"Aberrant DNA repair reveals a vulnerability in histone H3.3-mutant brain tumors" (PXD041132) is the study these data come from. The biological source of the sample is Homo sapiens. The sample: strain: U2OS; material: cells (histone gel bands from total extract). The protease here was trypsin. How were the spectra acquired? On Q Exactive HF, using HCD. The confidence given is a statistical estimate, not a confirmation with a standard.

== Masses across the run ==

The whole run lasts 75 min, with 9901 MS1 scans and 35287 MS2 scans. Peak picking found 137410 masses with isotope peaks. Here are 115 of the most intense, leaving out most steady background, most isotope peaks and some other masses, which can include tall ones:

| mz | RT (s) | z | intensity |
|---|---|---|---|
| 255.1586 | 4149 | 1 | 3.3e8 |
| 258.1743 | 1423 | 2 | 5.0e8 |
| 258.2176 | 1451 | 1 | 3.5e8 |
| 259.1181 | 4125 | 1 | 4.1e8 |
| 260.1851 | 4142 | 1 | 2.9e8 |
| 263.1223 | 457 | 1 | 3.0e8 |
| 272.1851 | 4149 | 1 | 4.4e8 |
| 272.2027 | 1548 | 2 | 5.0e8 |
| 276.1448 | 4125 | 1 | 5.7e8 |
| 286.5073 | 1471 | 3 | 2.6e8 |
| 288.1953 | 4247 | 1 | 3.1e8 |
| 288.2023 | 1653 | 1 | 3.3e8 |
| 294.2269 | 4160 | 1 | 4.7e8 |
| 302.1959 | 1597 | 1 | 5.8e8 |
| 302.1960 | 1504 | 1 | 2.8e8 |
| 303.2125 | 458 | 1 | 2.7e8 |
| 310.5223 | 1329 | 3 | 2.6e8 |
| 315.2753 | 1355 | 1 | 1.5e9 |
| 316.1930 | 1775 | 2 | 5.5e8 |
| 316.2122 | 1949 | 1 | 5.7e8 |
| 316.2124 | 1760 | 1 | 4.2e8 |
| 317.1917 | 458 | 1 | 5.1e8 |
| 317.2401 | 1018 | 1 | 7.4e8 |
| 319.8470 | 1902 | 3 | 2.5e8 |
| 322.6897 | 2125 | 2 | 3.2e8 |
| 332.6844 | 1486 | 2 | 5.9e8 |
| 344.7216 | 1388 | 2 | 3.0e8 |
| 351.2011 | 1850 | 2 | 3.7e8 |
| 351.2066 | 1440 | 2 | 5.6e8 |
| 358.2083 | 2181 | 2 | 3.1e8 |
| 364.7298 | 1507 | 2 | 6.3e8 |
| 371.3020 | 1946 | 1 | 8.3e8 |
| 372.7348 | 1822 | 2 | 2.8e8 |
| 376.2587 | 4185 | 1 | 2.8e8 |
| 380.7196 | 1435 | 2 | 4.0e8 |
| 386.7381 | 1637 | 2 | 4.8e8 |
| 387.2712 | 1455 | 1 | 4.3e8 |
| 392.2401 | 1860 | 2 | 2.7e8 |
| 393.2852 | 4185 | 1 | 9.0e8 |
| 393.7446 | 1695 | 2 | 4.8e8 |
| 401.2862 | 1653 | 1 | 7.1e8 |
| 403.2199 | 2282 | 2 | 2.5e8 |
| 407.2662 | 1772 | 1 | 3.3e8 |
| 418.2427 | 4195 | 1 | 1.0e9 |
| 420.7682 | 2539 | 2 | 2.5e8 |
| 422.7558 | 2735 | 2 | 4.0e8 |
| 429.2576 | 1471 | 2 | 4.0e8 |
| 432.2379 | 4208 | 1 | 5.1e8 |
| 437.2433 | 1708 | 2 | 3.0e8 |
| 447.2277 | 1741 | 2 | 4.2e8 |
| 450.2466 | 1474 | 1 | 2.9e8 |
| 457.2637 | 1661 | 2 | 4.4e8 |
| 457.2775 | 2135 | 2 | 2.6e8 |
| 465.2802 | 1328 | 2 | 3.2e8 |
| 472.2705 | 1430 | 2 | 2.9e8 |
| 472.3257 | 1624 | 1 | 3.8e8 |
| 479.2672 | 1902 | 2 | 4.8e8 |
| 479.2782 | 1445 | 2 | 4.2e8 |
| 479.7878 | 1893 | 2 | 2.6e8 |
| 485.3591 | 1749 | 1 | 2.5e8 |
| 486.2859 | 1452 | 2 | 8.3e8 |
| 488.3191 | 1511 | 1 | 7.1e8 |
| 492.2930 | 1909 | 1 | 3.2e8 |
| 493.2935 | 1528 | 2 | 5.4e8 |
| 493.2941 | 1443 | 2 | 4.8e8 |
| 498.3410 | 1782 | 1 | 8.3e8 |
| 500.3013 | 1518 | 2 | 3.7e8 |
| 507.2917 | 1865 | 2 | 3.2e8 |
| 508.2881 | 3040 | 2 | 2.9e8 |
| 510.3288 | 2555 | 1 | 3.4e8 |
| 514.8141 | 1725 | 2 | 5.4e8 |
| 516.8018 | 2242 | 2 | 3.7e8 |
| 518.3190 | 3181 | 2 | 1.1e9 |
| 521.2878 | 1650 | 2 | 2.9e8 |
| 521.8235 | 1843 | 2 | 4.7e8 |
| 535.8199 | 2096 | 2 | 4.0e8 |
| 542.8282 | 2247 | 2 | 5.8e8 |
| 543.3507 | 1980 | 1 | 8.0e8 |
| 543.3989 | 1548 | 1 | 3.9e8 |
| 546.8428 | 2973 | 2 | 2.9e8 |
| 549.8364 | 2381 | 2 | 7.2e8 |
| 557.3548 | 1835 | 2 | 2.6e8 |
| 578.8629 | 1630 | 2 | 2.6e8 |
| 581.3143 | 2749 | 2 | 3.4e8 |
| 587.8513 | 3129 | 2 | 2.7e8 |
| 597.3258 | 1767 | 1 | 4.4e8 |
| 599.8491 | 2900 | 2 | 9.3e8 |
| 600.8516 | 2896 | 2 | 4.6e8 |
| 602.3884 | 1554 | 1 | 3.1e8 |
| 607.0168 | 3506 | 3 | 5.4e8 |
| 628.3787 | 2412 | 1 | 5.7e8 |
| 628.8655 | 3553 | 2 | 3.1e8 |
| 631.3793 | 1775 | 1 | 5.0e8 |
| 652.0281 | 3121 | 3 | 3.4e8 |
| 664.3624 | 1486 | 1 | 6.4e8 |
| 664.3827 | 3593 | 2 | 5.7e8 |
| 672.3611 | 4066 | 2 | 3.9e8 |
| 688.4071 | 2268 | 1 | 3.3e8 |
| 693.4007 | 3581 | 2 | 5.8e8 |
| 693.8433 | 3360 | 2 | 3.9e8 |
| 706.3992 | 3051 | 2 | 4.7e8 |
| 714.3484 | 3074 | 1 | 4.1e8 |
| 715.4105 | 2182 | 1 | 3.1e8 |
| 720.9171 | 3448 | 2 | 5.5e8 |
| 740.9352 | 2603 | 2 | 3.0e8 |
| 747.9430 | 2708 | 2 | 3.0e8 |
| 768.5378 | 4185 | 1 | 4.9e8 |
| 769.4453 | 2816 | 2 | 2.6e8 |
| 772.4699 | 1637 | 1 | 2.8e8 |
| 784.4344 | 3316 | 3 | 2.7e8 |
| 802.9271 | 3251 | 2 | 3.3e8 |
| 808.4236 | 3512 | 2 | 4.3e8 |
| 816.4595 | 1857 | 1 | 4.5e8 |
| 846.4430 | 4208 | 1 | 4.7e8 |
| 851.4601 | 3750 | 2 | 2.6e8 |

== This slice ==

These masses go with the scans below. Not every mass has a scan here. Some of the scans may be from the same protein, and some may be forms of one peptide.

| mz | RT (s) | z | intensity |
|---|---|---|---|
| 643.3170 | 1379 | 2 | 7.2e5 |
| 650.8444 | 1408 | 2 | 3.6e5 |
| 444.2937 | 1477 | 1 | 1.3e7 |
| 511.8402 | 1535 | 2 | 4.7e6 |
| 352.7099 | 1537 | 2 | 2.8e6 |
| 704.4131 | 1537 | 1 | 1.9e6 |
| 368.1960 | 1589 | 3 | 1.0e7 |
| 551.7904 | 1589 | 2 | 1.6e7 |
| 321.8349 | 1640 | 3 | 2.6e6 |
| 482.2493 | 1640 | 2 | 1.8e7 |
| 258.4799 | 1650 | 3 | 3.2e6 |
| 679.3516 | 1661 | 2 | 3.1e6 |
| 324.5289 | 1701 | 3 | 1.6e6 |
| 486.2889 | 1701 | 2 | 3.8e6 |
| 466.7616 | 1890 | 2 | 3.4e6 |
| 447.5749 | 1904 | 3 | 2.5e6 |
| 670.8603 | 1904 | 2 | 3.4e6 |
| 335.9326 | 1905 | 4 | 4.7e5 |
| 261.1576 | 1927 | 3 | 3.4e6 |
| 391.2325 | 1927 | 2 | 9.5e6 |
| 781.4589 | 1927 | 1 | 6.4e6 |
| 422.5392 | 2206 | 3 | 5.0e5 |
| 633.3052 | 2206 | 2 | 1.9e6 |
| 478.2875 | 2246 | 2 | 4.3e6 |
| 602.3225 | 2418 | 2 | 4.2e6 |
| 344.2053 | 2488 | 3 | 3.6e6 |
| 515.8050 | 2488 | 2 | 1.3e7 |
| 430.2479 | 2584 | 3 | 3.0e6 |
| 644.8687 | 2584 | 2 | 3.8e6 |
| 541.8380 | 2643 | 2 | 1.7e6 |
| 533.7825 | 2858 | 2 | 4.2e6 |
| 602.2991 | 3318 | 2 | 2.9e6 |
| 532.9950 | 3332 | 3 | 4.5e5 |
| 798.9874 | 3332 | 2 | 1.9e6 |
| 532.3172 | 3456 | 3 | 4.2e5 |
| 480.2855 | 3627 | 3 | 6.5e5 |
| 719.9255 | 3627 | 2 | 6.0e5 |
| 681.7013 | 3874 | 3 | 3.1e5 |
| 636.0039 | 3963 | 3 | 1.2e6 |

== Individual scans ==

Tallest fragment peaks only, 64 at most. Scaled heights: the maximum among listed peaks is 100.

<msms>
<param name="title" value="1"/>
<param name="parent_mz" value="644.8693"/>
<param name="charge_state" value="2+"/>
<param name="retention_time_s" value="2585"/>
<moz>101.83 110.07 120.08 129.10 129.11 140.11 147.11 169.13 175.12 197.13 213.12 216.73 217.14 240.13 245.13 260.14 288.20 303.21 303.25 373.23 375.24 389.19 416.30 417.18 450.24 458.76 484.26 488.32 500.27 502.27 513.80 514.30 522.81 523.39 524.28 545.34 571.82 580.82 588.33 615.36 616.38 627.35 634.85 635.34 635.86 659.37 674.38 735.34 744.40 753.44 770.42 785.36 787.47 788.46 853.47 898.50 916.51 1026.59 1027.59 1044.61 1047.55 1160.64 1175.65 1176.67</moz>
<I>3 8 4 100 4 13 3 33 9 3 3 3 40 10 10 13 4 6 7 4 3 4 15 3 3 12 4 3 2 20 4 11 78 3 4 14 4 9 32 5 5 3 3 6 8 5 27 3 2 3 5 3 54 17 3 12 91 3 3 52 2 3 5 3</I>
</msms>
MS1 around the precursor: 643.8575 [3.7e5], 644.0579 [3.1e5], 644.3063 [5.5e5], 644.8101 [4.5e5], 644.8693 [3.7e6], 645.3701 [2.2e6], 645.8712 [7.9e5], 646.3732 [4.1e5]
Peak identities: 147.11 y(1) +K, 303.21 y(2) +R, 416.30 y(3) +I, 545.34 y(4) +E, 674.38 y(5) +E, 787.47 y(6) +L, 916.51 y(7) +E, 458.76 y(7)^2, 1044.61 y(8) +K, 522.81 y(8)^2, 1175.65 y(9) +M, 588.33 y(9)^2, 245.13 b(2) +LM, 373.23 b(3) +K, 502.27 b(4) +E, 615.36 b(5) +L, 744.40 b(6) +E, 571.82 b(9)^2 +EIR, 129.10 y(1)-18, 898.50 y(7)-18, 450.24 y(7)-17^2, 1026.59 y(8)-18, 1027.59 y(8)-17, 513.80 y(8)-18^2, 514.30 y(8)-17^2, 484.26 b(4)-18, 217.14 a(2), 635.86 prec-18^2, 260.14 int. MK, 389.19 int. MKE, 500.27 int. KELE, 129.11 imm R
Best candidate: LMKELEEIRK [confident, 99%]
Protein: Ubiquitin-conjugating enzyme E2 L3 (UBE2L3, P68036) (or a close relative)

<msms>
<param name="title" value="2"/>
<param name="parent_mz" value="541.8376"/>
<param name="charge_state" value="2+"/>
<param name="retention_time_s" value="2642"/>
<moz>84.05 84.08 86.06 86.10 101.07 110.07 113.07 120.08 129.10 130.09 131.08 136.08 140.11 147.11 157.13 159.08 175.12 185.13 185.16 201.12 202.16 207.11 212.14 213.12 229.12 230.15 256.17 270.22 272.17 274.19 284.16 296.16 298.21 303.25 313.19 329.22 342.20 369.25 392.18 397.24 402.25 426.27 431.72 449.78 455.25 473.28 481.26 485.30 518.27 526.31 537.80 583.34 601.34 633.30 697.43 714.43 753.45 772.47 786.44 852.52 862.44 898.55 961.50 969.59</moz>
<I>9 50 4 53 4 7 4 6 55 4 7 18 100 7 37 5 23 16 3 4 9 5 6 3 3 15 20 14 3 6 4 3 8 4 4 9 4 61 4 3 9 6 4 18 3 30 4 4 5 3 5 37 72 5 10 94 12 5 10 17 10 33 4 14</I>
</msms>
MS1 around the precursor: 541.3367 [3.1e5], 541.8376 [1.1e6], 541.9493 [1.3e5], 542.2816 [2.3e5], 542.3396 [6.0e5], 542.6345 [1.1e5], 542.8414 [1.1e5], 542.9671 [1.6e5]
Peak identities: 175.12 y(1) +R, 274.19 y(2) +V, 402.25 y(3) +Q, 473.28 y(4) +A, 601.34 y(5) +Q, 714.43 y(6) +L, 898.55 y(7) +K(prop), 449.78 y(7)^2, 969.59 y(8) +A, 485.30 y(8)^2, 185.13 b(2) +LA, 369.25 b(3) +K(prop), 157.13 a(2), 256.17 int. AK(prop), 270.22 int. K(prop)L-28, 298.21 int. K(prop)L, 313.19 int. LQA, 426.27 int. K(prop)LQ, 84.05 imm Q-17, 86.10 imm L/I, 101.07 imm Q
Best candidate: LAK(prop)LQAQVR [probable, 90%]
Protein: Transcription factor BTF3 (BTF3, P20290) (or a close relative)

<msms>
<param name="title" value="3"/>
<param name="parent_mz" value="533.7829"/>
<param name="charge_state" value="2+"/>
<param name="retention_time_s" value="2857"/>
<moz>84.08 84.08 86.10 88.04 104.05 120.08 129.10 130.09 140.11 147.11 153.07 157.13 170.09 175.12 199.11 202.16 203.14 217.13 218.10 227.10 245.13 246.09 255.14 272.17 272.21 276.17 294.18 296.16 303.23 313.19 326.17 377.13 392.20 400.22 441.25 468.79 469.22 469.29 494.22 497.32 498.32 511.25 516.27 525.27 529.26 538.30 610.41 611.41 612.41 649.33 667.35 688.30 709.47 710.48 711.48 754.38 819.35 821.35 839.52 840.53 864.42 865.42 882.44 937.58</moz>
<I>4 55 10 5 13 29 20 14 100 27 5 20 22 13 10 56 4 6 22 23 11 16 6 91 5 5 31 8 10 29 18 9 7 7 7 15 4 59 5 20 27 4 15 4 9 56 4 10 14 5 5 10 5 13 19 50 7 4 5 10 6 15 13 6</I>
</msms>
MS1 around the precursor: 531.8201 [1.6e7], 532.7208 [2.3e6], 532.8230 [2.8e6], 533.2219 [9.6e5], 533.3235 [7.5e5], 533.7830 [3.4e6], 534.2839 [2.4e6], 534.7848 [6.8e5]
Peak identities: 147.11 y(1) +K, 294.18 y(2) +F, 441.25 y(3) +F, 538.30 y(4) +P, 667.35 y(5) +E, 754.38 y(6) +S, 882.44 y(7) +Q, 313.19 b(2) +K(prop)Q, 400.22 b(3) +S, 529.26 b(4) +E, 129.10 y(1)-18, 130.09 y(1)-17, 276.17 y(2)-18, 649.33 y(5)-18, 864.42 y(7)-18, 296.16 b(2)-17, 511.25 b(4)-18, 157.13 a(1), 525.27 prec-17^2, 392.20 int. PFF, 84.08 imm K-17, 120.08 imm F
Best candidate: K(prop)QSEPFFK [probable, 85%]; or something else [unlikely, 15%]
Protein: Glucose-6-phosphate 1-dehydrogenase (G6PD, P11413)

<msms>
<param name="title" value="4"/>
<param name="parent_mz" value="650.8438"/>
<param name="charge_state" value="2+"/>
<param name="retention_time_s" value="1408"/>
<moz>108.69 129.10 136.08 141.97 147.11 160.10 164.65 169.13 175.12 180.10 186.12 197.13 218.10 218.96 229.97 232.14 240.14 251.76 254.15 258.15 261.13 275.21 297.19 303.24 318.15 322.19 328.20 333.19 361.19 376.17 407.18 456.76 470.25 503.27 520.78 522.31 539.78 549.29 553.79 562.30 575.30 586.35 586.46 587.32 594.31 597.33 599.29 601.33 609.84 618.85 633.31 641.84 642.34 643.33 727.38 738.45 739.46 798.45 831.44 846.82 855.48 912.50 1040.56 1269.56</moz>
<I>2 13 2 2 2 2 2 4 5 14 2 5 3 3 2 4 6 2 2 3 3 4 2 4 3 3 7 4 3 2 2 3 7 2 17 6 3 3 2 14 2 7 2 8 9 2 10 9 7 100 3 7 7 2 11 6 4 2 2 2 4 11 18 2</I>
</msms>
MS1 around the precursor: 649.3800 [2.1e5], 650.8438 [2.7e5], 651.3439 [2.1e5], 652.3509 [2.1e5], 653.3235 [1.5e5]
Peak identities: 175.12 y(1) +R, 232.14 y(2) +G, 333.19 y(3) +T, 470.25 y(4) +H, 599.29 y(5) +E, 727.38 y(6) +K, 855.48 y(7) +K, 912.50 y(8) +G, 456.76 y(8)^2, 1040.56 y(10) +GA, 520.78 y(10)^2, 594.31 y(11)^2 +M(ox), 261.13 b(2) +LM(ox), 318.15 b(3) +G, 831.44 b(8), 562.30 y(11)-64^2, 197.13 b(2)-64, 254.15 b(3)-64, 618.85 prec-64^2, 641.84 prec-18^2, 642.34 prec-17^2
Best candidate: LM(ox)GAGKKEHTGR [confident, 99%]
Protein: Small acidic protein (SMAP, O00193)

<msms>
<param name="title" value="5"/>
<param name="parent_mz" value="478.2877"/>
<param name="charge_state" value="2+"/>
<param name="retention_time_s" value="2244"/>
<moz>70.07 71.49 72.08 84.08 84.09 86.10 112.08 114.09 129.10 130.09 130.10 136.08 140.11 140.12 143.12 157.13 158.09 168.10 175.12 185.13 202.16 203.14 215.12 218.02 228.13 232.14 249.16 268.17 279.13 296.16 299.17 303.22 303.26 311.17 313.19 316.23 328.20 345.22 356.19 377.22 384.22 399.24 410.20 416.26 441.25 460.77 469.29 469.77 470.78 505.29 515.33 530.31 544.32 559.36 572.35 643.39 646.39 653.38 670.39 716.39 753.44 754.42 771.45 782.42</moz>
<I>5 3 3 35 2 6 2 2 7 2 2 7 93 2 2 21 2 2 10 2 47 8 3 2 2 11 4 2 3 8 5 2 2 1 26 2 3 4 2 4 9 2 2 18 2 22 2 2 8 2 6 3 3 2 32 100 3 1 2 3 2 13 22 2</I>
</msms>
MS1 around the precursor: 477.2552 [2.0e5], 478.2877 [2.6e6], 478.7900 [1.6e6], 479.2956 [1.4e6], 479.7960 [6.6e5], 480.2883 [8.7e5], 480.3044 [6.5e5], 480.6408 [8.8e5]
Peak identities: 175.12 y(1) +R, 232.14 y(2) +G, 345.22 y(3) +I, 416.26 y(4) +A, 515.33 y(5) +V, 572.35 y(6) +G, 643.39 y(7) +A, 771.45 y(8) +Q, 313.19 b(2) +K(prop)Q, 384.22 b(3) +A, 441.25 b(4) +G, 158.09 y(1)-17, 215.12 y(2)-17, 328.20 y(3)-17, 399.24 y(4)-17, 754.42 y(8)-17, 296.16 b(2)-17, 157.13 a(1), 469.29 prec-18^2, 469.77 prec-17^2, 185.13 int. AI, 228.13 int. AGV, 299.17 int. AGVA, 356.19 int. QAGV, 72.08 imm V, 86.10 imm L/I
Best candidate: K(prop)QAGVAIGR [likely, 65%]; or (prop)-KQAGVAIGR [unlikely, 20%]
These differ only in where the modification sits.
Protein: PHD finger-like domain-containing protein 5A (PHF5A, Q7RTV0)

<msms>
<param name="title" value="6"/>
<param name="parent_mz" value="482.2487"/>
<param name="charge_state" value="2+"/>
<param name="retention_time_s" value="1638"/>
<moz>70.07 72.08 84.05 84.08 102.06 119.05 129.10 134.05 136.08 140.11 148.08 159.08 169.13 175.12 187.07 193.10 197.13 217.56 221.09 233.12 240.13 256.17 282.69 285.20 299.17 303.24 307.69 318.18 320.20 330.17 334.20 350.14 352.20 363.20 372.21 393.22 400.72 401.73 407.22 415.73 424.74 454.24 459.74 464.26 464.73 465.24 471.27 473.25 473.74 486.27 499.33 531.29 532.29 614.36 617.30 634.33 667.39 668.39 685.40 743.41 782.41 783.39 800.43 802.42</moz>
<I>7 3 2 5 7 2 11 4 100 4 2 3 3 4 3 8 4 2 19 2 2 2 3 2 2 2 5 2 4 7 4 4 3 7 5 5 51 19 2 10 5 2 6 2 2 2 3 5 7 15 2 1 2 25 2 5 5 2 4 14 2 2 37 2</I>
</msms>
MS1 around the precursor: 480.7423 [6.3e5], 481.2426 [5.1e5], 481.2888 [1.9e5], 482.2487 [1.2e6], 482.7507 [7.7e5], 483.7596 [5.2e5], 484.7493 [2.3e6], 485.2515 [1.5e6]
Peak identities: 134.05 y(1) +D, 233.12 y(2) +V, 330.17 y(3) +P, 486.27 y(4) +R, 614.36 y(5) +K, 307.69 y(5)^2, 743.41 y(6) +E, 372.21 y(6)^2, 800.43 y(7) +G, 400.72 y(7)^2, 221.09 b(2) +YG, 350.14 b(3) +E, 634.33 b(5) +KR, 415.73 b(7)^2 +PV, 299.17 y(5)-17^2, 363.20 y(6)-18^2, 617.30 b(5)-17, 407.22 b(7)-17^2, 193.10 a(2), 473.25 prec-18^2, 473.74 prec-17^2, 159.08 int. GE-28, 169.13 int. PV-28, 187.07 int. GE, 197.13 int. PV, 285.20 int. KR, 471.27 int. GEKR, 70.07 imm P, 72.08 imm V, 84.05 imm E-18, 84.08 imm K-17, 102.06 imm E, 136.08 imm Y
Best candidate: YGEKRPVD [confident, 99%]
Protein: Ubiquitin-conjugating enzyme E2 L3 (UBE2L3, P68036) (or a close relative)

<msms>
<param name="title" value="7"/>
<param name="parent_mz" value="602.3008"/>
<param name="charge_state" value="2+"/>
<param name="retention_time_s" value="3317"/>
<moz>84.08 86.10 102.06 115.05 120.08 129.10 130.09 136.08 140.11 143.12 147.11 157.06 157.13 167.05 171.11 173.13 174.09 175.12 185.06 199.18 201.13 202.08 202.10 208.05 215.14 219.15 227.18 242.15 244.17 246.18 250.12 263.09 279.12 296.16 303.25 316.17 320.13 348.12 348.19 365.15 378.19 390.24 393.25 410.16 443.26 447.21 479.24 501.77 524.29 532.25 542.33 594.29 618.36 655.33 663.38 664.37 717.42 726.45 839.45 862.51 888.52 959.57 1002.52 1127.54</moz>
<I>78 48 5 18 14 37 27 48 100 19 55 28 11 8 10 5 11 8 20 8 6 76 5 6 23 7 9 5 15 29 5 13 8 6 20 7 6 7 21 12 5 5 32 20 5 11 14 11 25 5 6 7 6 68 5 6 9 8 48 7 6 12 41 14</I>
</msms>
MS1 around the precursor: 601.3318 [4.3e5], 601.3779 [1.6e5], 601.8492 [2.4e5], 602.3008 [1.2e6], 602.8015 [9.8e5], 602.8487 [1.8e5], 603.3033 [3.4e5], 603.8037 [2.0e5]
Peak identities: 147.11 y(1) +K, 246.18 y(2) +V, 393.25 y(3) +F, 524.29 y(4) +M, 655.33 y(5) +M, 839.45 y(6) +K(prop), 1002.52 y(7) +Y, 501.77 y(7)^2, 202.08 b(2) +SN, 365.15 b(3) +Y, 129.10 y(1)-18, 130.09 y(1)-17, 185.06 b(2)-17, 348.12 b(3)-17, 532.25 b(4)-17, 174.09 a(2), 263.09 int. MM, 279.12 int. MF, 316.17 int. K(prop)M, 348.19 int. YK(prop), 378.19 int. MFV, 410.16 int. MMF, 447.21 int. K(prop)MM, 479.24 int. YK(prop)M, 594.29 int. K(prop)MMF, 84.08 imm K-17, 120.08 imm F, 136.08 imm Y
Best candidate: SNYK(prop)MMFVK [probable, 90%]
Protein: Small acidic protein (SMAP, O00193)

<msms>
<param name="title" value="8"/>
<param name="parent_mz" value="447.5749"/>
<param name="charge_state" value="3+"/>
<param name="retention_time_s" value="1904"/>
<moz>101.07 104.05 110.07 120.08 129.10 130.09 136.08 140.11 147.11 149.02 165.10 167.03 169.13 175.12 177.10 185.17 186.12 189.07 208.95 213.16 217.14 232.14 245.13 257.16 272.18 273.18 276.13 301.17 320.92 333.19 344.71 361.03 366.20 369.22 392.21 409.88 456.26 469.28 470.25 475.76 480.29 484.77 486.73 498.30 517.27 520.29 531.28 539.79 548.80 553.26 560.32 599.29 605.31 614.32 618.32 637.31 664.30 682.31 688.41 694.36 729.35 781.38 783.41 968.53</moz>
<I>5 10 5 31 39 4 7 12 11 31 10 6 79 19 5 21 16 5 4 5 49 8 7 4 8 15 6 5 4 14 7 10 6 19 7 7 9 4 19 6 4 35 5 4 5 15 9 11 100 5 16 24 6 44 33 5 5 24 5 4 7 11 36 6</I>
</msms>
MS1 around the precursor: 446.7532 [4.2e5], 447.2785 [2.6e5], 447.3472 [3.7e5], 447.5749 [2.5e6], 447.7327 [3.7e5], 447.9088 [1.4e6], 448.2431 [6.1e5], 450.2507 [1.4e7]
Compared with scan 4, this peptide measures about 40.03 Da heavier. Shared peaks include scan 4's y(1), y(2), y(3), y(4) and y(5). Shifted by that mass, divided by the ion's charge: that scan's y(11)^2 to 614.32.
Peak identities: 175.12 y(1) +R, 232.14 y(2) +G, 333.19 y(3) +T, 470.25 y(4) +H, 599.29 y(5) +E, 783.41 y(6) +K(prop), 392.21 y(6)^2, 456.26 y(7)^2 +K, 968.53 y(8) +G, 484.77 y(8)^2, 520.29 y(9)^2 +A, 548.80 y(10)^2 +G, 366.20 y(10)^3, 614.32 y(11)^2 +M, 409.88 y(11)^3, 245.13 b(2) +LM, 475.76 y(8)-18^2, 539.79 y(10)-18^2, 605.31 y(11)-18^2, 217.14 a(2), 186.12 int. GK, 189.07 int. MG, 257.16 int. AGK, 104.05 imm M, 110.07 imm H
Best candidate: LMGAGKK(prop)EHTGR [probable, 90%]
Protein: Small acidic protein (SMAP, O00193)

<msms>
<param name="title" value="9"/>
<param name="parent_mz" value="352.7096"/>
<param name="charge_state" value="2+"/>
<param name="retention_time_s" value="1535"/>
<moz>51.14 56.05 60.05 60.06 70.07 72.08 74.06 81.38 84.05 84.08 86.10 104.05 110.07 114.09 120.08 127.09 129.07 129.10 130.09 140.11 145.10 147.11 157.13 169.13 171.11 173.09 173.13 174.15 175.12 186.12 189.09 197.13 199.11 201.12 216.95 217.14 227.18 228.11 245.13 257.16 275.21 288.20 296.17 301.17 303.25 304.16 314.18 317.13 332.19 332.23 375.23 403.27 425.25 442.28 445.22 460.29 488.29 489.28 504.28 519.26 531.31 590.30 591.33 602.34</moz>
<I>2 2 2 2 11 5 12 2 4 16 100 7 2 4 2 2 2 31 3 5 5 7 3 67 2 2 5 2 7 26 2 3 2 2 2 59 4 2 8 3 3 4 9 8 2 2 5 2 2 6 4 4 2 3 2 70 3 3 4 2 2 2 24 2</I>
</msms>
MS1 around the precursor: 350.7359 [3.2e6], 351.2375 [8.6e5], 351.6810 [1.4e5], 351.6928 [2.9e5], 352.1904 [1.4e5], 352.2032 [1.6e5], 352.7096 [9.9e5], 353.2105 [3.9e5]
Against scan 8, this peptide measures about 636.30 Da lighter. The peaks in common include scan 8's b(2). Shifted by that mass, divided by the ion's charge: scan 8's y(6) to 147.11 (y(1) here), y(8) to 332.23 (y(3) here), y(11)^2 to 296.17 (y(6)^2 here).
Peak identities: 147.11 y(1) +K, 275.21 y(2) +K, 332.23 y(3) +G, 403.27 y(4) +A, 460.29 y(5) +G, 591.33 y(6) +M, 296.17 y(6)^2, 245.13 b(2) +LM, 129.10 y(1)-18, 130.09 y(1)-17, 217.14 a(2), 129.07 int. GA, 186.12 int. GK, 257.16 int. AGK, 314.18 int. GAGK, 317.13 int. MGAG, 84.08 imm K-17, 86.10 imm L/I, 104.05 imm M
Best candidate: LMGAGKK [confident, 99%]
Protein: Small acidic protein (SMAP, O00193)

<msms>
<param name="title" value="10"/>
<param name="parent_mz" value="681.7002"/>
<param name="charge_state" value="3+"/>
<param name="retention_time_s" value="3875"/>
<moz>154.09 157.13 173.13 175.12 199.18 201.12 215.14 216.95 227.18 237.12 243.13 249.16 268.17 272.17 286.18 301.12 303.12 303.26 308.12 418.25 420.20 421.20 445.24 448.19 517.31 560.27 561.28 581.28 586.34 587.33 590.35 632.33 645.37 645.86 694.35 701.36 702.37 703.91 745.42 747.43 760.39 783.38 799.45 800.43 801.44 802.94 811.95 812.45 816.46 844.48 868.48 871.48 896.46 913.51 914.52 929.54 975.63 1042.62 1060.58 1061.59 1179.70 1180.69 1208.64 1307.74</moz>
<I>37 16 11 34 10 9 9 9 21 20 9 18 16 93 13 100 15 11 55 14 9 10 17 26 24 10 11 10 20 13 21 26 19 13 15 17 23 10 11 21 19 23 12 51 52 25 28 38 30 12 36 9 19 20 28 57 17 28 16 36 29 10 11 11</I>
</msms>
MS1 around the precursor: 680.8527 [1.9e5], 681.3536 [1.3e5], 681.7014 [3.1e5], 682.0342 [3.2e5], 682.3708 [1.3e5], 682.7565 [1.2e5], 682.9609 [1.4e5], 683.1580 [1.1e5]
Peak identities: 175.12 y(1) +R, 418.25 y(4) +SGV, 517.31 y(5) +V, 632.33 y(6) +D, 816.46 y(7) +K(prop), 929.54 y(8) +L, 1042.62 y(9) +I, 1179.70 y(10) +H, 590.35 y(10)^2, 1307.74 y(11) +Q, 703.91 y(12)^2 +V, 747.43 y(13)^2 +S, 811.95 y(14)^2 +E, 868.48 y(15)^2 +I, 308.12 b(3) +SGY, 421.20 b(4) +I, 645.37 y(11)-18^2, 645.86 y(11)-17^2, 802.94 y(14)-18^2, 812.45 y(14)^2 M+1
Best candidate: SGYIESVQHILK(prop)DVSGVR [probable, 90%]
Protein: Mitochondrial genome maintenance exonuclease 1 (MGME1, Q9BQP7)

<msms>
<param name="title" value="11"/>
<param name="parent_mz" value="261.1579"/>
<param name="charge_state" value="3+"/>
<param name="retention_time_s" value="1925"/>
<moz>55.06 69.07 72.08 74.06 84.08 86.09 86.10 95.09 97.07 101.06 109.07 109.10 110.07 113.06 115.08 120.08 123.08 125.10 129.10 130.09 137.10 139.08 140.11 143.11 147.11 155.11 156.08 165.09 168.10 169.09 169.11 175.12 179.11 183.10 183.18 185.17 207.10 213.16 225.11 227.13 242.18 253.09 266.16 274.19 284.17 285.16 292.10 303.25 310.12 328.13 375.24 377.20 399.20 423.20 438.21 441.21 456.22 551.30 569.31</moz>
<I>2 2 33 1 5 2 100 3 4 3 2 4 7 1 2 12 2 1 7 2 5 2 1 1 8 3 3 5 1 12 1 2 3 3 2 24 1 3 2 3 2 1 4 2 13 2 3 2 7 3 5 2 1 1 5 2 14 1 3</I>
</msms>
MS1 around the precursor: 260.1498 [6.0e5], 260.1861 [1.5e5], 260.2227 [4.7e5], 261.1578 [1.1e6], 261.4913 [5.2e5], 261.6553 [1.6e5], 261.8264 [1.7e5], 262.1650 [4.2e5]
Peak identities: 147.11 y(1) +K, 74.06 y(1)^2, 284.17 y(2) +H, 399.20 y(3) +D, 456.22 y(4) +G, 569.31 y(5) +I, 285.16 y(5)^2, 213.16 b(2) +LV, 129.10 y(1)-18, 130.09 y(1)-17, 266.16 y(2)-18, 438.21 y(4)-18, 551.30 y(5)-18, 185.17 a(2), 253.09 int. DH, 310.12 int. GDH, 423.20 int. IGDH, 72.08 imm V, 84.08 imm K-17, 86.10 imm L/I, 110.07 imm H
Best candidate: LVIGDHK [confident, 99%]
Protein: Small acidic protein (SMAP, O00193)

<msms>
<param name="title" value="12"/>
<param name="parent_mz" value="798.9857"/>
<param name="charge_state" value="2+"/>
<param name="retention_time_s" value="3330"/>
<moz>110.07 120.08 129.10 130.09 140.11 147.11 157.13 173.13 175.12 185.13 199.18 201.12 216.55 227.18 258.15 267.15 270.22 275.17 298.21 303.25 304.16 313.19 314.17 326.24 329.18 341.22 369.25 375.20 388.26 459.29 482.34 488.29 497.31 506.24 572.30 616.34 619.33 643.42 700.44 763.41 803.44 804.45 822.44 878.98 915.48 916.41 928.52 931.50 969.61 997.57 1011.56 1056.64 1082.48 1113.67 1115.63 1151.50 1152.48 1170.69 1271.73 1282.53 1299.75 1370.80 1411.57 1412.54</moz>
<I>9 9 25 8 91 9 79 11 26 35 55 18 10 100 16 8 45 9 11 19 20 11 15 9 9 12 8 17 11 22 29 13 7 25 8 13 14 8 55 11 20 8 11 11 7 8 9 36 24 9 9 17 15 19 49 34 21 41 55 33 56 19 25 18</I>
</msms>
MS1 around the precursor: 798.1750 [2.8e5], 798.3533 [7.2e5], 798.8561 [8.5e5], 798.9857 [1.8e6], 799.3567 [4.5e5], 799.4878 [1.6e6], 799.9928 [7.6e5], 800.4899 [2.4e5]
Peak identities: 147.11 y(1) +K, 275.17 y(2) +Q, 388.26 y(3) +I, 459.29 y(4) +A, 643.42 y(5) +K(prop), 700.44 y(6) +G, 969.61 y(9) +GLV, 1056.64 y(10) +S, 1113.67 y(11) +G, 1170.69 y(12) +G, 1271.73 y(13) +T, 1370.80 y(14) +V, 227.18 b(2) +IL, 326.24 b(3) +V, 129.10 y(1)-18, 130.09 y(1)-17, 258.15 y(2)-17, 199.18 a(2), 313.19 int. GK(prop)A, 341.22 int. VGK(prop), 369.25 int. K(prop)AI, 497.31 int. K(prop)AIQ
Best candidate: ILVTGGSGLVGK(prop)AIQK [probable, 90%]
Protein: GDP-L-fucose synthase (GFUS, Q13630)

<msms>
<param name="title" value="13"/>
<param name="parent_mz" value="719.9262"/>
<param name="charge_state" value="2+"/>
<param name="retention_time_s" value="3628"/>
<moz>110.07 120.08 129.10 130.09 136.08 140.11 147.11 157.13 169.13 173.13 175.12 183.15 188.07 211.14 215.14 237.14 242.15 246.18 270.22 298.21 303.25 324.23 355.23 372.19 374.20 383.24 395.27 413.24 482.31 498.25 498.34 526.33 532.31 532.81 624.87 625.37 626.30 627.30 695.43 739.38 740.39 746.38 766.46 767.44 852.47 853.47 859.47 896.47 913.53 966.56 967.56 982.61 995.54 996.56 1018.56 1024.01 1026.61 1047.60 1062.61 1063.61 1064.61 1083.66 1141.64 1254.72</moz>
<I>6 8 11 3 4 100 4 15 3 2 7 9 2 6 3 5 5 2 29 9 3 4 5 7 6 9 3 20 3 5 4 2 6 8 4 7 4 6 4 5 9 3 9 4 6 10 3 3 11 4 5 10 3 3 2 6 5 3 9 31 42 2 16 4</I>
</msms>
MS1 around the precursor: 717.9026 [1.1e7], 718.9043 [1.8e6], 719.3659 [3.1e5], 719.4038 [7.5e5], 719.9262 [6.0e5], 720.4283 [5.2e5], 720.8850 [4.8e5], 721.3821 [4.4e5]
Peak identities: 147.11 y(1) +K, 246.18 y(2) +V, 383.24 y(3) +H, 482.31 y(4) +V, 695.43 y(6) +NV, 766.46 y(7) +A, 913.53 y(8) +F, 1026.61 y(9) +L, 1141.64 y(10) +D, 1254.72 y(11) +L, 298.21 b(2) +K(prop)L, 413.24 b(3) +D, 526.33 b(4) +L, 129.10 y(1)-18, 130.09 y(1)-17, 157.13 a(1), 270.22 a(2), 110.07 imm H, 120.08 imm F
Best candidate: K(prop)LDLFANVVHVK [probable, 90%]
Protein: Isocitrate dehydrogenase [NAD] subunit beta, mitochondrial (IDH3B, O43837)

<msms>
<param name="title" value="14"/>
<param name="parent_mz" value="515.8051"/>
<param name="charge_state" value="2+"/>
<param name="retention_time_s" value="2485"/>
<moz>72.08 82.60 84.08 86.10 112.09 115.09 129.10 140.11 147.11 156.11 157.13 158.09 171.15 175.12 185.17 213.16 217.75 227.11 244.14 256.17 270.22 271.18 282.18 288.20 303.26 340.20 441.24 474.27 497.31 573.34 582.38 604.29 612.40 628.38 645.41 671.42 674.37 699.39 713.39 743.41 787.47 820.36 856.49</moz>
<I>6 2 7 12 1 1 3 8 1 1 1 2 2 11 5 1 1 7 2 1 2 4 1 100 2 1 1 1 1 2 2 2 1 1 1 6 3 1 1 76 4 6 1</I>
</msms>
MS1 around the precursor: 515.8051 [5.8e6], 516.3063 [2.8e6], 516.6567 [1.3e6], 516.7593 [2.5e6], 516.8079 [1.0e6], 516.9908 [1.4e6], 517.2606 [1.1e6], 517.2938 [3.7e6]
Peak identities: 175.12 y(1) +R, 288.20 y(2) +I, 474.27 y(4) +AD, 573.34 y(5) +V, 787.47 y(7) +LT, 244.14 b(2) +SR, 628.38 b(6), 743.41 b(7) +D, 856.49 b(8) +I, 158.09 y(1)-17, 271.18 y(2)-17, 227.11 b(2)-17, 340.20 b(3)-17, 441.24 b(4)-17, 72.08 imm V, 86.10 imm L/I, 112.09 imm R-17
Best candidate: SRLTVADIR [confident, 99%]
Protein: Glucose-6-phosphate 1-dehydrogenase (G6PD, P11413)

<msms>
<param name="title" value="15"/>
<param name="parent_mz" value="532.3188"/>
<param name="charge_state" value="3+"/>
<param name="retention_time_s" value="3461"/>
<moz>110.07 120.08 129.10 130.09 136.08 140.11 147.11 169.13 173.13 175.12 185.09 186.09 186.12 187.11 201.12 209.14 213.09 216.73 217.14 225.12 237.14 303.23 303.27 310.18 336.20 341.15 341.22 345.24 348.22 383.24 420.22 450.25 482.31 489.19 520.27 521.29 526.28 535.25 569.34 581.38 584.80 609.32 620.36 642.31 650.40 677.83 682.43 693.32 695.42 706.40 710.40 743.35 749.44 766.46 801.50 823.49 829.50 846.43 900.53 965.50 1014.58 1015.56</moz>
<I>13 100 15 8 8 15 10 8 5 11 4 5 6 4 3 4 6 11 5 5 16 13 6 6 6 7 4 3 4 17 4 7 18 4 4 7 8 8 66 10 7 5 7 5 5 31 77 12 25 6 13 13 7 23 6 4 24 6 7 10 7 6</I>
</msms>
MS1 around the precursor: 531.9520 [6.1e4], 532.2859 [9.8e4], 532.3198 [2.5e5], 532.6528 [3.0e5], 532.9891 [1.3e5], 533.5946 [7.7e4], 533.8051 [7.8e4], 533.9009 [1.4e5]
Relative to scan 13, the neutral mass is about 156.10 Da heavier. The peaks in common include that scan's y(1), y(3), y(4), y(6) and y(7). Shifted by that mass: scan 13's b(3) to 569.34 (b(4) here), b(4) to 682.43 (b(5) here).
Peak identities: 147.11 y(1) +K, 383.24 y(3) +HV, 482.31 y(4) +V, 581.38 y(5) +V, 695.42 y(6) +N, 348.22 y(6)^2, 766.46 y(7) +A, 569.34 b(4), 682.43 b(5) +L, 829.50 b(6) +F, 900.53 b(7) +A, 1014.58 b(8) +N, 129.10 y(1)-18, 130.09 y(1)-17, 749.44 y(7)-17, 801.50 a(6), 186.09 int. AN, 209.14 int. VH-28, 237.14 int. VH, 336.20 int. VVH, 450.25 int. NVVH, 110.07 imm H, 120.08 imm F
Best candidate: RK(prop)LDLFANVVHVK [probable, 90%]
Protein: Isocitrate dehydrogenase [NAD] subunit beta, mitochondrial (IDH3B, O43837)

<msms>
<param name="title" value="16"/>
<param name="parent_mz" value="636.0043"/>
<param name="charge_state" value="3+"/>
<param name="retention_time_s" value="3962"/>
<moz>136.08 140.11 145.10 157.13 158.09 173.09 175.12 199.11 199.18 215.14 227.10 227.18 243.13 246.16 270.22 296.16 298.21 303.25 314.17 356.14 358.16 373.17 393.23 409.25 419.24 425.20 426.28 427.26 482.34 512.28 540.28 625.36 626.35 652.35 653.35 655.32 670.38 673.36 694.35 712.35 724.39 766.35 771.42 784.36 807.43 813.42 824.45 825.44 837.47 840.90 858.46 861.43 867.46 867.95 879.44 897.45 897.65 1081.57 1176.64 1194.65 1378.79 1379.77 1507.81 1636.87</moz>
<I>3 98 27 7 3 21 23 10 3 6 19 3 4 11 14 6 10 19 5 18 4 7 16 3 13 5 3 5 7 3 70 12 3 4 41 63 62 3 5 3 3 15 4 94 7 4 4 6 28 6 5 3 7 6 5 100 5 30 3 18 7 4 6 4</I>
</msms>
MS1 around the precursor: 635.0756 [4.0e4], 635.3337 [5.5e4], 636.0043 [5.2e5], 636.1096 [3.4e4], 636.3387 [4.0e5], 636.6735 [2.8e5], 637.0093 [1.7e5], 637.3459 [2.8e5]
Peak identities: 175.12 y(1) +R, 246.16 y(2) +A, 393.23 y(3) +F, 655.32 y(5) +DF, 784.36 y(6) +E, 897.45 y(7) +L, 1081.57 y(8) +K(prop), 1194.65 y(9) +L, 1507.81 y(11) +EK(prop), 1636.87 y(12) +E, 867.46 y(13)^2 +P, 173.09 b(2) +AT, 712.35 b(6), 825.44 b(7) +L, 158.09 y(1)-17, 766.35 y(6)-18, 879.44 y(7)-18, 1176.64 y(9)-18, 858.46 y(13)-18^2, 694.35 b(6)-18, 807.43 b(7)-18, 145.10 a(2), 199.11 int. TP, 215.14 int. LE-28, 227.10 int. PE, 243.13 int. LE, 270.22 int. K(prop)L-28, 296.16 int. EK(prop)-18, 298.21 int. K(prop)L, 314.17 int. EK(prop), 356.14 int. PEE, 358.16 int. LED, 409.25 int. EK(prop)L-18, 427.26 int. EK(prop)L, 482.34 int. K(prop)LK(prop), 653.35 int. PEEK(prop)L, 837.47 int. PEEK(prop)LK(prop)
Best candidate: ATPEEK(prop)LK(prop)LEDFFAR [probable, 90%]
Protein: Glucose-6-phosphate 1-dehydrogenase (G6PD, P11413)

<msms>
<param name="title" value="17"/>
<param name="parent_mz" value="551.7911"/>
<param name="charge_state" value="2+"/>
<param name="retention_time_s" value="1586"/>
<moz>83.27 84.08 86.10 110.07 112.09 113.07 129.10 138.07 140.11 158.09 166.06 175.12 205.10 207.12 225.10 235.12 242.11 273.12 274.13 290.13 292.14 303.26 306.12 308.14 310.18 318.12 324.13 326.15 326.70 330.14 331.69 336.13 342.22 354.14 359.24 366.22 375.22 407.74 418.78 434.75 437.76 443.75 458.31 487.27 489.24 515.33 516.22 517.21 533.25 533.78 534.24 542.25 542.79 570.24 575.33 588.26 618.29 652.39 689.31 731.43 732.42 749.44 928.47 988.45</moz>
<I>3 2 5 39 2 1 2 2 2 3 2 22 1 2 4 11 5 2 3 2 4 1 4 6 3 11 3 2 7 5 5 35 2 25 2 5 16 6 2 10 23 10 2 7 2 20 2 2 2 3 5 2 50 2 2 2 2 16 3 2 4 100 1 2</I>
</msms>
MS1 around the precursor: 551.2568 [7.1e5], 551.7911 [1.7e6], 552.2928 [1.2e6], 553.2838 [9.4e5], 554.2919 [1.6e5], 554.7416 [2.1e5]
Peak identities: 175.12 y(1) +R, 359.24 y(2) +K(prop), 458.31 y(3) +V, 515.33 y(4) +G, 652.39 y(5) +H, 326.70 y(5)^2, 749.44 y(6) +P, 375.22 y(6)^2, 443.75 y(7)^2 +H, 487.27 y(8)^2 +S, 354.14 b(3) +ESH, 588.26 b(5) +PH, 928.47 b(8) +GVK(prop), 158.09 y(1)-17, 342.22 y(2)-17, 732.42 y(6)-17, 336.13 b(3)-18, 570.24 b(5)-18, 326.15 a(3), 542.79 prec-18^2, 207.12 int. HP-28, 225.10 int. SH, 235.12 int. HP, 292.14 int. PHG, 575.33 int. PHGVK(prop), 110.07 imm H, 112.09 imm R-17
Best candidate: ESHPHGVK(prop)R [probable, 90%]
Protein: Small acidic protein (SMAP, O00193)

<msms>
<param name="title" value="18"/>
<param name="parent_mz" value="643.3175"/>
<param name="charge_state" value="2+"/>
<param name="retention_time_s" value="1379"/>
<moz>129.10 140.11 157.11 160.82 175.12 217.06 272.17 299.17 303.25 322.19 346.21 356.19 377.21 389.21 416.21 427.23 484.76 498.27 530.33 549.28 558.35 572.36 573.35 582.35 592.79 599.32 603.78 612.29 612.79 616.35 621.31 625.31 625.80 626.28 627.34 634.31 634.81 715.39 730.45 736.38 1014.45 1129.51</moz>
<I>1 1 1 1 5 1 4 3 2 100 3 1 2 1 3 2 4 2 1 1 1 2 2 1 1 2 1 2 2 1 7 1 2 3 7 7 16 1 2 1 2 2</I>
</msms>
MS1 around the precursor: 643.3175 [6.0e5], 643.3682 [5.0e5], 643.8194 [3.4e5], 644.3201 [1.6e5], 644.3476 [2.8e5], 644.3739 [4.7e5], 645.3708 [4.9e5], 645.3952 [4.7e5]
Peak identities: 175.12 y(1) +R, 272.17 y(2) +P, 616.35 y(5) +TSR, 377.21 y(6)^2 +H, 484.76 y(8)^2 +TN, 549.28 y(9)^2 +E, 592.79 y(10)^2 +S, 1014.45 b(9), 157.11 y(1)-18, 498.27 y(4)-17, 599.32 y(5)-17, 736.38 y(6)-17, 634.31 prec-18^2, 634.81 prec-17^2
Best candidate: TSETNHTSRPR [confident, 99%]
Protein: RING1 and YY1-binding protein (RYBP, Q8N488)

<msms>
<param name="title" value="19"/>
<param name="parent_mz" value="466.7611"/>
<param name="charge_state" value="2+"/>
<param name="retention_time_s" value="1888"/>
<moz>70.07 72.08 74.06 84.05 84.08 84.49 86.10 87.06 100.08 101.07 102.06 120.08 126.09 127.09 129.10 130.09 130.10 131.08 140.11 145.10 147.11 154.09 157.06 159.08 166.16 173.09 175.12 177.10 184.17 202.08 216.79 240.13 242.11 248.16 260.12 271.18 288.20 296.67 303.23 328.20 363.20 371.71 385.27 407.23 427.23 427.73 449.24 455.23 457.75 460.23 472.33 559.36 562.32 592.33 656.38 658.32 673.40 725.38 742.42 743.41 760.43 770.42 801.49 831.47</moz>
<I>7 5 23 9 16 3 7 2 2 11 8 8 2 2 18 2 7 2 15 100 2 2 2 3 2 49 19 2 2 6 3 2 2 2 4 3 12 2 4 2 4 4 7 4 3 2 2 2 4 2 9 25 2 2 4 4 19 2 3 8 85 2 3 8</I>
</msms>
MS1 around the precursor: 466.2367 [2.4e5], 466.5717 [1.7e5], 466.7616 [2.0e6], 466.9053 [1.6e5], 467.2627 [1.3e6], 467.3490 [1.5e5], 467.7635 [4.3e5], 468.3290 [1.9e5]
Peak identities: 175.12 y(1) +R, 288.20 y(2) +L, 472.33 y(3) +K(prop), 559.36 y(4) +S, 673.40 y(5) +N, 760.43 y(6) +S, 831.47 y(7) +A, 173.09 b(2) +TA, 260.12 b(3) +S, 271.18 y(2)-17, 328.20 y(5)-18^2, 742.42 y(6)-18, 743.41 y(6)-17, 371.71 y(6)-18^2, 407.23 y(7)-18^2, 242.11 b(3)-18, 74.06 a(1), 145.10 a(2), 457.75 prec-18^2, 131.08 int. AS-28, 159.08 int. AS, 202.08 int. SN, 86.10 imm L/I, 87.06 imm N
Best candidate: TASNSK(prop)LR [probable, 90%]
Protein: GDP-L-fucose synthase (GFUS, Q13630)

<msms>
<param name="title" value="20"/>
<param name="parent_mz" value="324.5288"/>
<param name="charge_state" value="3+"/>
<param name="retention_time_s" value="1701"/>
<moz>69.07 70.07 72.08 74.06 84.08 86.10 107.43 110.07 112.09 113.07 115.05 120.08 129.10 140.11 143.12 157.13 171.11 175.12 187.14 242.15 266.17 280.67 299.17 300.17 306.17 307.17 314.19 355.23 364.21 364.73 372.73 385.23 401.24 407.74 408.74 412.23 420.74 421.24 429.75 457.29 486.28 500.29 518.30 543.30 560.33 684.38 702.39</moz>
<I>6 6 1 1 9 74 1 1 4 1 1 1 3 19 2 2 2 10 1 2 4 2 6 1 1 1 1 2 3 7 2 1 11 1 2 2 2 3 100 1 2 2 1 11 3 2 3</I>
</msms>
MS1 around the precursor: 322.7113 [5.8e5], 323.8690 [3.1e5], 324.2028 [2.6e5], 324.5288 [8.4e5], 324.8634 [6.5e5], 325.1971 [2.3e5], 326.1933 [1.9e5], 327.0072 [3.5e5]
Peak identities: 175.12 y(1) +R, 560.33 y(5), 280.67 y(5)^2, 372.73 y(6)^2 +K(prop), 401.24 y(7)^2 +G, 429.75 y(8)^2 +G, 171.11 b(2) +IG, 314.19 y(2)-17, 385.23 y(3)-17, 486.28 y(4)-17, 543.30 y(5)-17, 364.21 y(6)-17^2, 420.74 y(8)-18^2, 421.24 y(8)-17^2, 143.12 a(2), 115.05 int. GG, 242.15 int. GK(prop), 299.17 int. GGK(prop), 74.06 imm T, 86.10 imm L/I, 112.09 imm R-17
Best candidate: IGGK(prop)GTARR [probable, 90%]
Protein: Transcription factor BTF3 (BTF3, P20290) (or a close relative)

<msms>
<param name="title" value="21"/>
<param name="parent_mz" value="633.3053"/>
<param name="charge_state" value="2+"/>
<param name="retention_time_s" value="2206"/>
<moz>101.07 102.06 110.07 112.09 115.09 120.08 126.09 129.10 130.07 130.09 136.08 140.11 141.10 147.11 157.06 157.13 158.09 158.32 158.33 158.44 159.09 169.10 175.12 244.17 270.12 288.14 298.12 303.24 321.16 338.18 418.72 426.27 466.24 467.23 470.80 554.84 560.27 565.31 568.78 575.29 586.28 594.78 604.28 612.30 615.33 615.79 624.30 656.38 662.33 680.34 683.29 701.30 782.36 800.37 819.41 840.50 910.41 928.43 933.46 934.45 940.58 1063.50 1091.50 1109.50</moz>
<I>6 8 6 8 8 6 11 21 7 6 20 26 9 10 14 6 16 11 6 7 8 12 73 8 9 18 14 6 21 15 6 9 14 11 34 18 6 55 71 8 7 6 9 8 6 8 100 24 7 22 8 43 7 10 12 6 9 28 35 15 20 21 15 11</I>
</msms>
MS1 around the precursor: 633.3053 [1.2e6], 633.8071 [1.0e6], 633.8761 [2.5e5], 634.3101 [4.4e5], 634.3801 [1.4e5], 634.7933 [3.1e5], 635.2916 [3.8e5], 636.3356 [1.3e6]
Peak identities: 175.12 y(1) +R, 338.18 y(2) +Y, 466.24 y(3) +Q, 565.31 y(4) +V, 680.34 y(5) +D, 418.72 y(6)^2 +R, 568.78 y(8)^2 +WN, 586.28 b(4), 701.30 b(5) +D, 800.37 b(6) +V, 928.43 b(7) +Q, 1091.50 b(8) +Y, 158.09 y(1)-17, 321.16 y(2)-17, 662.33 y(5)-18, 819.41 y(6)-17, 933.46 y(7)-17, 467.23 y(7)-17^2, 560.27 y(8)-17^2, 298.12 b(2)-18, 683.29 b(5)-18, 782.36 b(6)-18, 102.06 a(1), 288.14 a(2), 1063.50 a(8), 624.30 prec-18^2, 101.07 imm Q, 112.09 imm R-17, 136.08 imm Y, 159.09 imm W
Best candidate: EWNRDVQYR [confident, 99%]
Protein: Signal recognition particle 19 kDa protein (SRP19, P09132)

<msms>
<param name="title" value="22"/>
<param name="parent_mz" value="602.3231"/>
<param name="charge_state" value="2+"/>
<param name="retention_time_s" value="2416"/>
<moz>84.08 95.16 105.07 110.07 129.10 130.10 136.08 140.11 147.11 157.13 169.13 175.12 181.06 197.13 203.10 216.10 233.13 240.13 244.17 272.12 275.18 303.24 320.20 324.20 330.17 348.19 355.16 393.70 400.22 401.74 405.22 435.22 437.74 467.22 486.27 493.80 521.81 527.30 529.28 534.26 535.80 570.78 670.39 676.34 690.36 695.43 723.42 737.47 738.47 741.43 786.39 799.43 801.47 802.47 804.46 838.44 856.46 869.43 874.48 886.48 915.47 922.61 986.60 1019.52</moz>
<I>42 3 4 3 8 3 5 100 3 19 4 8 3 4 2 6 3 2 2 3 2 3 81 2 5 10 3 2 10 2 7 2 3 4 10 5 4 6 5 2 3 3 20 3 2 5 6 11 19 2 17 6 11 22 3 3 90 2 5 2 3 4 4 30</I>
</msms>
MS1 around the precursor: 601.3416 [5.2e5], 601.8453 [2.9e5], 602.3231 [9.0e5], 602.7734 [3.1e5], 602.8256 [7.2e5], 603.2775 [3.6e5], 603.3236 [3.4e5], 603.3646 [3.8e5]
Against scan 6, this peptide measures about 240.15 Da heavier. Recurring here: scan 6's y(3) and y(4). Moved by the same mass, divided by the ion's charge: that scan's b(5) to 874.48 (b(6) here), b(7)^2 to 535.80 (b(8)^2 here).
Peak identities: 330.17 y(3) +PVD, 486.27 y(4) +R, 670.39 y(5) +K(prop), 799.43 y(6) +E, 400.22 y(6)^2, 856.46 y(7) +G, 1019.52 y(8) +Y, 348.19 b(2) +K(prop)Y, 405.22 b(3) +G, 534.26 b(4) +E, 874.48 b(6) +K(prop)R, 437.74 b(6)^2, 535.80 b(8)^2 +PV, 838.44 y(7)-18, 527.30 b(8)-17^2, 157.13 a(1), 320.20 a(2), 169.13 int. PV-28, 197.13 int. PV, 136.08 imm Y
Best candidate: K(prop)YGEK(prop)RPVD [probable, 90%]
Protein: Ubiquitin-conjugating enzyme E2 L3 (UBE2L3, P68036) (or a close relative)

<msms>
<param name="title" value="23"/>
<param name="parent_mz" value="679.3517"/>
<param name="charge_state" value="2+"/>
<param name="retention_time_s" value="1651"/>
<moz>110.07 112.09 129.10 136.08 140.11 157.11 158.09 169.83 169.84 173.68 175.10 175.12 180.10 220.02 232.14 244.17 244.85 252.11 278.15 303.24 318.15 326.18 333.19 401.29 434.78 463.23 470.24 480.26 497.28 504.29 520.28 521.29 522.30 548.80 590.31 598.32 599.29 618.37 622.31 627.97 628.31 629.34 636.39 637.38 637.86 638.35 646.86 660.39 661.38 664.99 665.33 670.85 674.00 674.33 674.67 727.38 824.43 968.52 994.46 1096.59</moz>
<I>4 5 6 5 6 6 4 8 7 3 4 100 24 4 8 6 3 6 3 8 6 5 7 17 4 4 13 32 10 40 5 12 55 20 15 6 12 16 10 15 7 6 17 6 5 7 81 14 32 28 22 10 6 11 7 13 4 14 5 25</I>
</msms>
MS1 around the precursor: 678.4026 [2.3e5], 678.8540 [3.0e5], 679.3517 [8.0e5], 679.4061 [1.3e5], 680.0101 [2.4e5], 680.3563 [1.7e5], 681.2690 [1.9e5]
Peak identities: 175.12 y(1) +R, 232.14 y(2) +G, 333.19 y(3) +T, 470.24 y(4) +H, 599.29 y(5) +E, 727.38 y(6) +K, 968.52 y(8) +GK(prop), 520.28 y(9)^2 +A, 1096.59 y(10) +G, 548.80 y(10)^2, 622.31 y(11)^2 +M(ox), 318.15 b(3) +LM(ox)G, 157.11 y(1)-18, 158.09 y(1)-17, 590.31 y(11)-64^2, 646.86 prec-64^2, 110.07 imm H, 112.09 imm R-17
Best candidate: LM(ox)GAGK(prop)KEHTGR selected as M+1 [possible, 40%]; or something else [possible, 60%]
Protein: Small acidic protein (SMAP, O00193), if the peptide is right

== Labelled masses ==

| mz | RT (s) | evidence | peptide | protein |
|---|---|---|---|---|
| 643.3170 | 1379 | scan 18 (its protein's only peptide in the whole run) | TSETNHTSRPR | RYBP (rests on one peptide) |
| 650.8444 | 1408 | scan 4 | LM(ox)GAGKKEHTGR | SMAP |
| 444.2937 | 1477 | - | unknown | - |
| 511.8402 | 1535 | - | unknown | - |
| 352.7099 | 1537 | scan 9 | LMGAGKK | SMAP |
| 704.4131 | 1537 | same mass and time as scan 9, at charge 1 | LMGAGKK | SMAP |
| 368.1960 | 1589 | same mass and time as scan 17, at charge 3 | ESHPHGVK(prop)R | SMAP |
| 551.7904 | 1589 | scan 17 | ESHPHGVK(prop)R | SMAP |
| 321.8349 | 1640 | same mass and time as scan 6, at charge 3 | YGEKRPVD | UBE2L3 (or a close relative) |
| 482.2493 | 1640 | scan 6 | YGEKRPVD | UBE2L3 (or a close relative) |
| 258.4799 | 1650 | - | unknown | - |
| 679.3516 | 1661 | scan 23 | LM(ox)GAGK(prop)KEHTGR selected as M+1 (only a guess) | SMAP, if the peptide is right |
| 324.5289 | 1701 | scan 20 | IGGK(prop)GTARR | BTF3 (or a close relative) |
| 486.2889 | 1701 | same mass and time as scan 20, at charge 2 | IGGK(prop)GTARR | BTF3 (or a close relative) |
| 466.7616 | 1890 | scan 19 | TASNSK(prop)LR | GFUS |
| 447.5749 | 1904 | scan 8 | LMGAGKK(prop)EHTGR | SMAP |
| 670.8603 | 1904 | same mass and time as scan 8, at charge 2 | LMGAGKK(prop)EHTGR | SMAP |
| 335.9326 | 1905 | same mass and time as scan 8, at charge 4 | LMGAGKK(prop)EHTGR | SMAP |
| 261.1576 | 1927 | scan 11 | LVIGDHK | SMAP |
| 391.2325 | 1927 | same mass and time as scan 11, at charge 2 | LVIGDHK | SMAP |
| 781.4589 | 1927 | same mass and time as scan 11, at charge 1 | LVIGDHK | SMAP |
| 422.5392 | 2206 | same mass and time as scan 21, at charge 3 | EWNRDVQYR | SRP19 |
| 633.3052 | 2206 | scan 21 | EWNRDVQYR | SRP19 |
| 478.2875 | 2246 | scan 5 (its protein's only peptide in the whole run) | K(prop)QAGVAIGR (site uncertain) | PHF5A (rests on one peptide) |
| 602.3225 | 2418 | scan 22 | K(prop)YGEK(prop)RPVD | UBE2L3 (or a close relative) |
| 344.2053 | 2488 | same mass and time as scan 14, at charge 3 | SRLTVADIR | G6PD |
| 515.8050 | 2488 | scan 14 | SRLTVADIR | G6PD |
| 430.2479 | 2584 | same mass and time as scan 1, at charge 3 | LMKELEEIRK | UBE2L3 (or a close relative) |
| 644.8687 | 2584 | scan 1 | LMKELEEIRK | UBE2L3 (or a close relative) |
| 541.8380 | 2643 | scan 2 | LAK(prop)LQAQVR | BTF3 (or a close relative) |
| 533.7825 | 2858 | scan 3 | K(prop)QSEPFFK | G6PD |
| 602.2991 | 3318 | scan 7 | SNYK(prop)MMFVK | SMAP |
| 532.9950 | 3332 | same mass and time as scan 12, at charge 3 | ILVTGGSGLVGK(prop)AIQK | GFUS |
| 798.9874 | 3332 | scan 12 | ILVTGGSGLVGK(prop)AIQK | GFUS |
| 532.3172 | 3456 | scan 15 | RK(prop)LDLFANVVHVK | IDH3B |
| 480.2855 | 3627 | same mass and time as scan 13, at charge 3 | K(prop)LDLFANVVHVK | IDH3B |
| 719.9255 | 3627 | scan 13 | K(prop)LDLFANVVHVK | IDH3B |
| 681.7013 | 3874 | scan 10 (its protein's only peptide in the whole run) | SGYIESVQHILK(prop)DVSGVR | MGME1 (rests on one peptide) |
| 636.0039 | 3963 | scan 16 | ATPEEK(prop)LK(prop)LEDFFAR | G6PD |

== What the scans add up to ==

- Scans 1, 6 and 22: 3 peptides of Ubiquitin-conjugating enzyme E2 L3 (UBE2L3, P68036). These scans cover residues 7-16 and 146-154 of its 154 residues. Each could also come from a close relative.
- Scans 2 and 20: 2 peptides of Transcription factor BTF3 (BTF3, P20290). These scans cover residues 55-72 of its 206 residues. Each could also come from a close relative.
- Scans 3, 14 and 16: 3 peptides of Glucose-6-phosphate 1-dehydrogenase (G6PD, P11413). These scans cover residues 73-104 of its 515 residues.
- Scans 4, 7, 8, 9, 11 and 17: 5 peptides of Small acidic protein (SMAP, O00193). These scans cover residues 6-14, 44-62 and 171-179 of its 183 residues. Scan 23 may belong here too.
- Scans 12 and 19: 2 peptides of GDP-L-fucose synthase (GFUS, Q13630). These scans cover residues 10-25 and 283-290 of its 321 residues.
- Scans 13 and 15: 2 peptides of Isocitrate dehydrogenase [NAD] subunit beta, mitochondrial (IDH3B, O43837). These scans cover residues 134-146 of its 385 residues.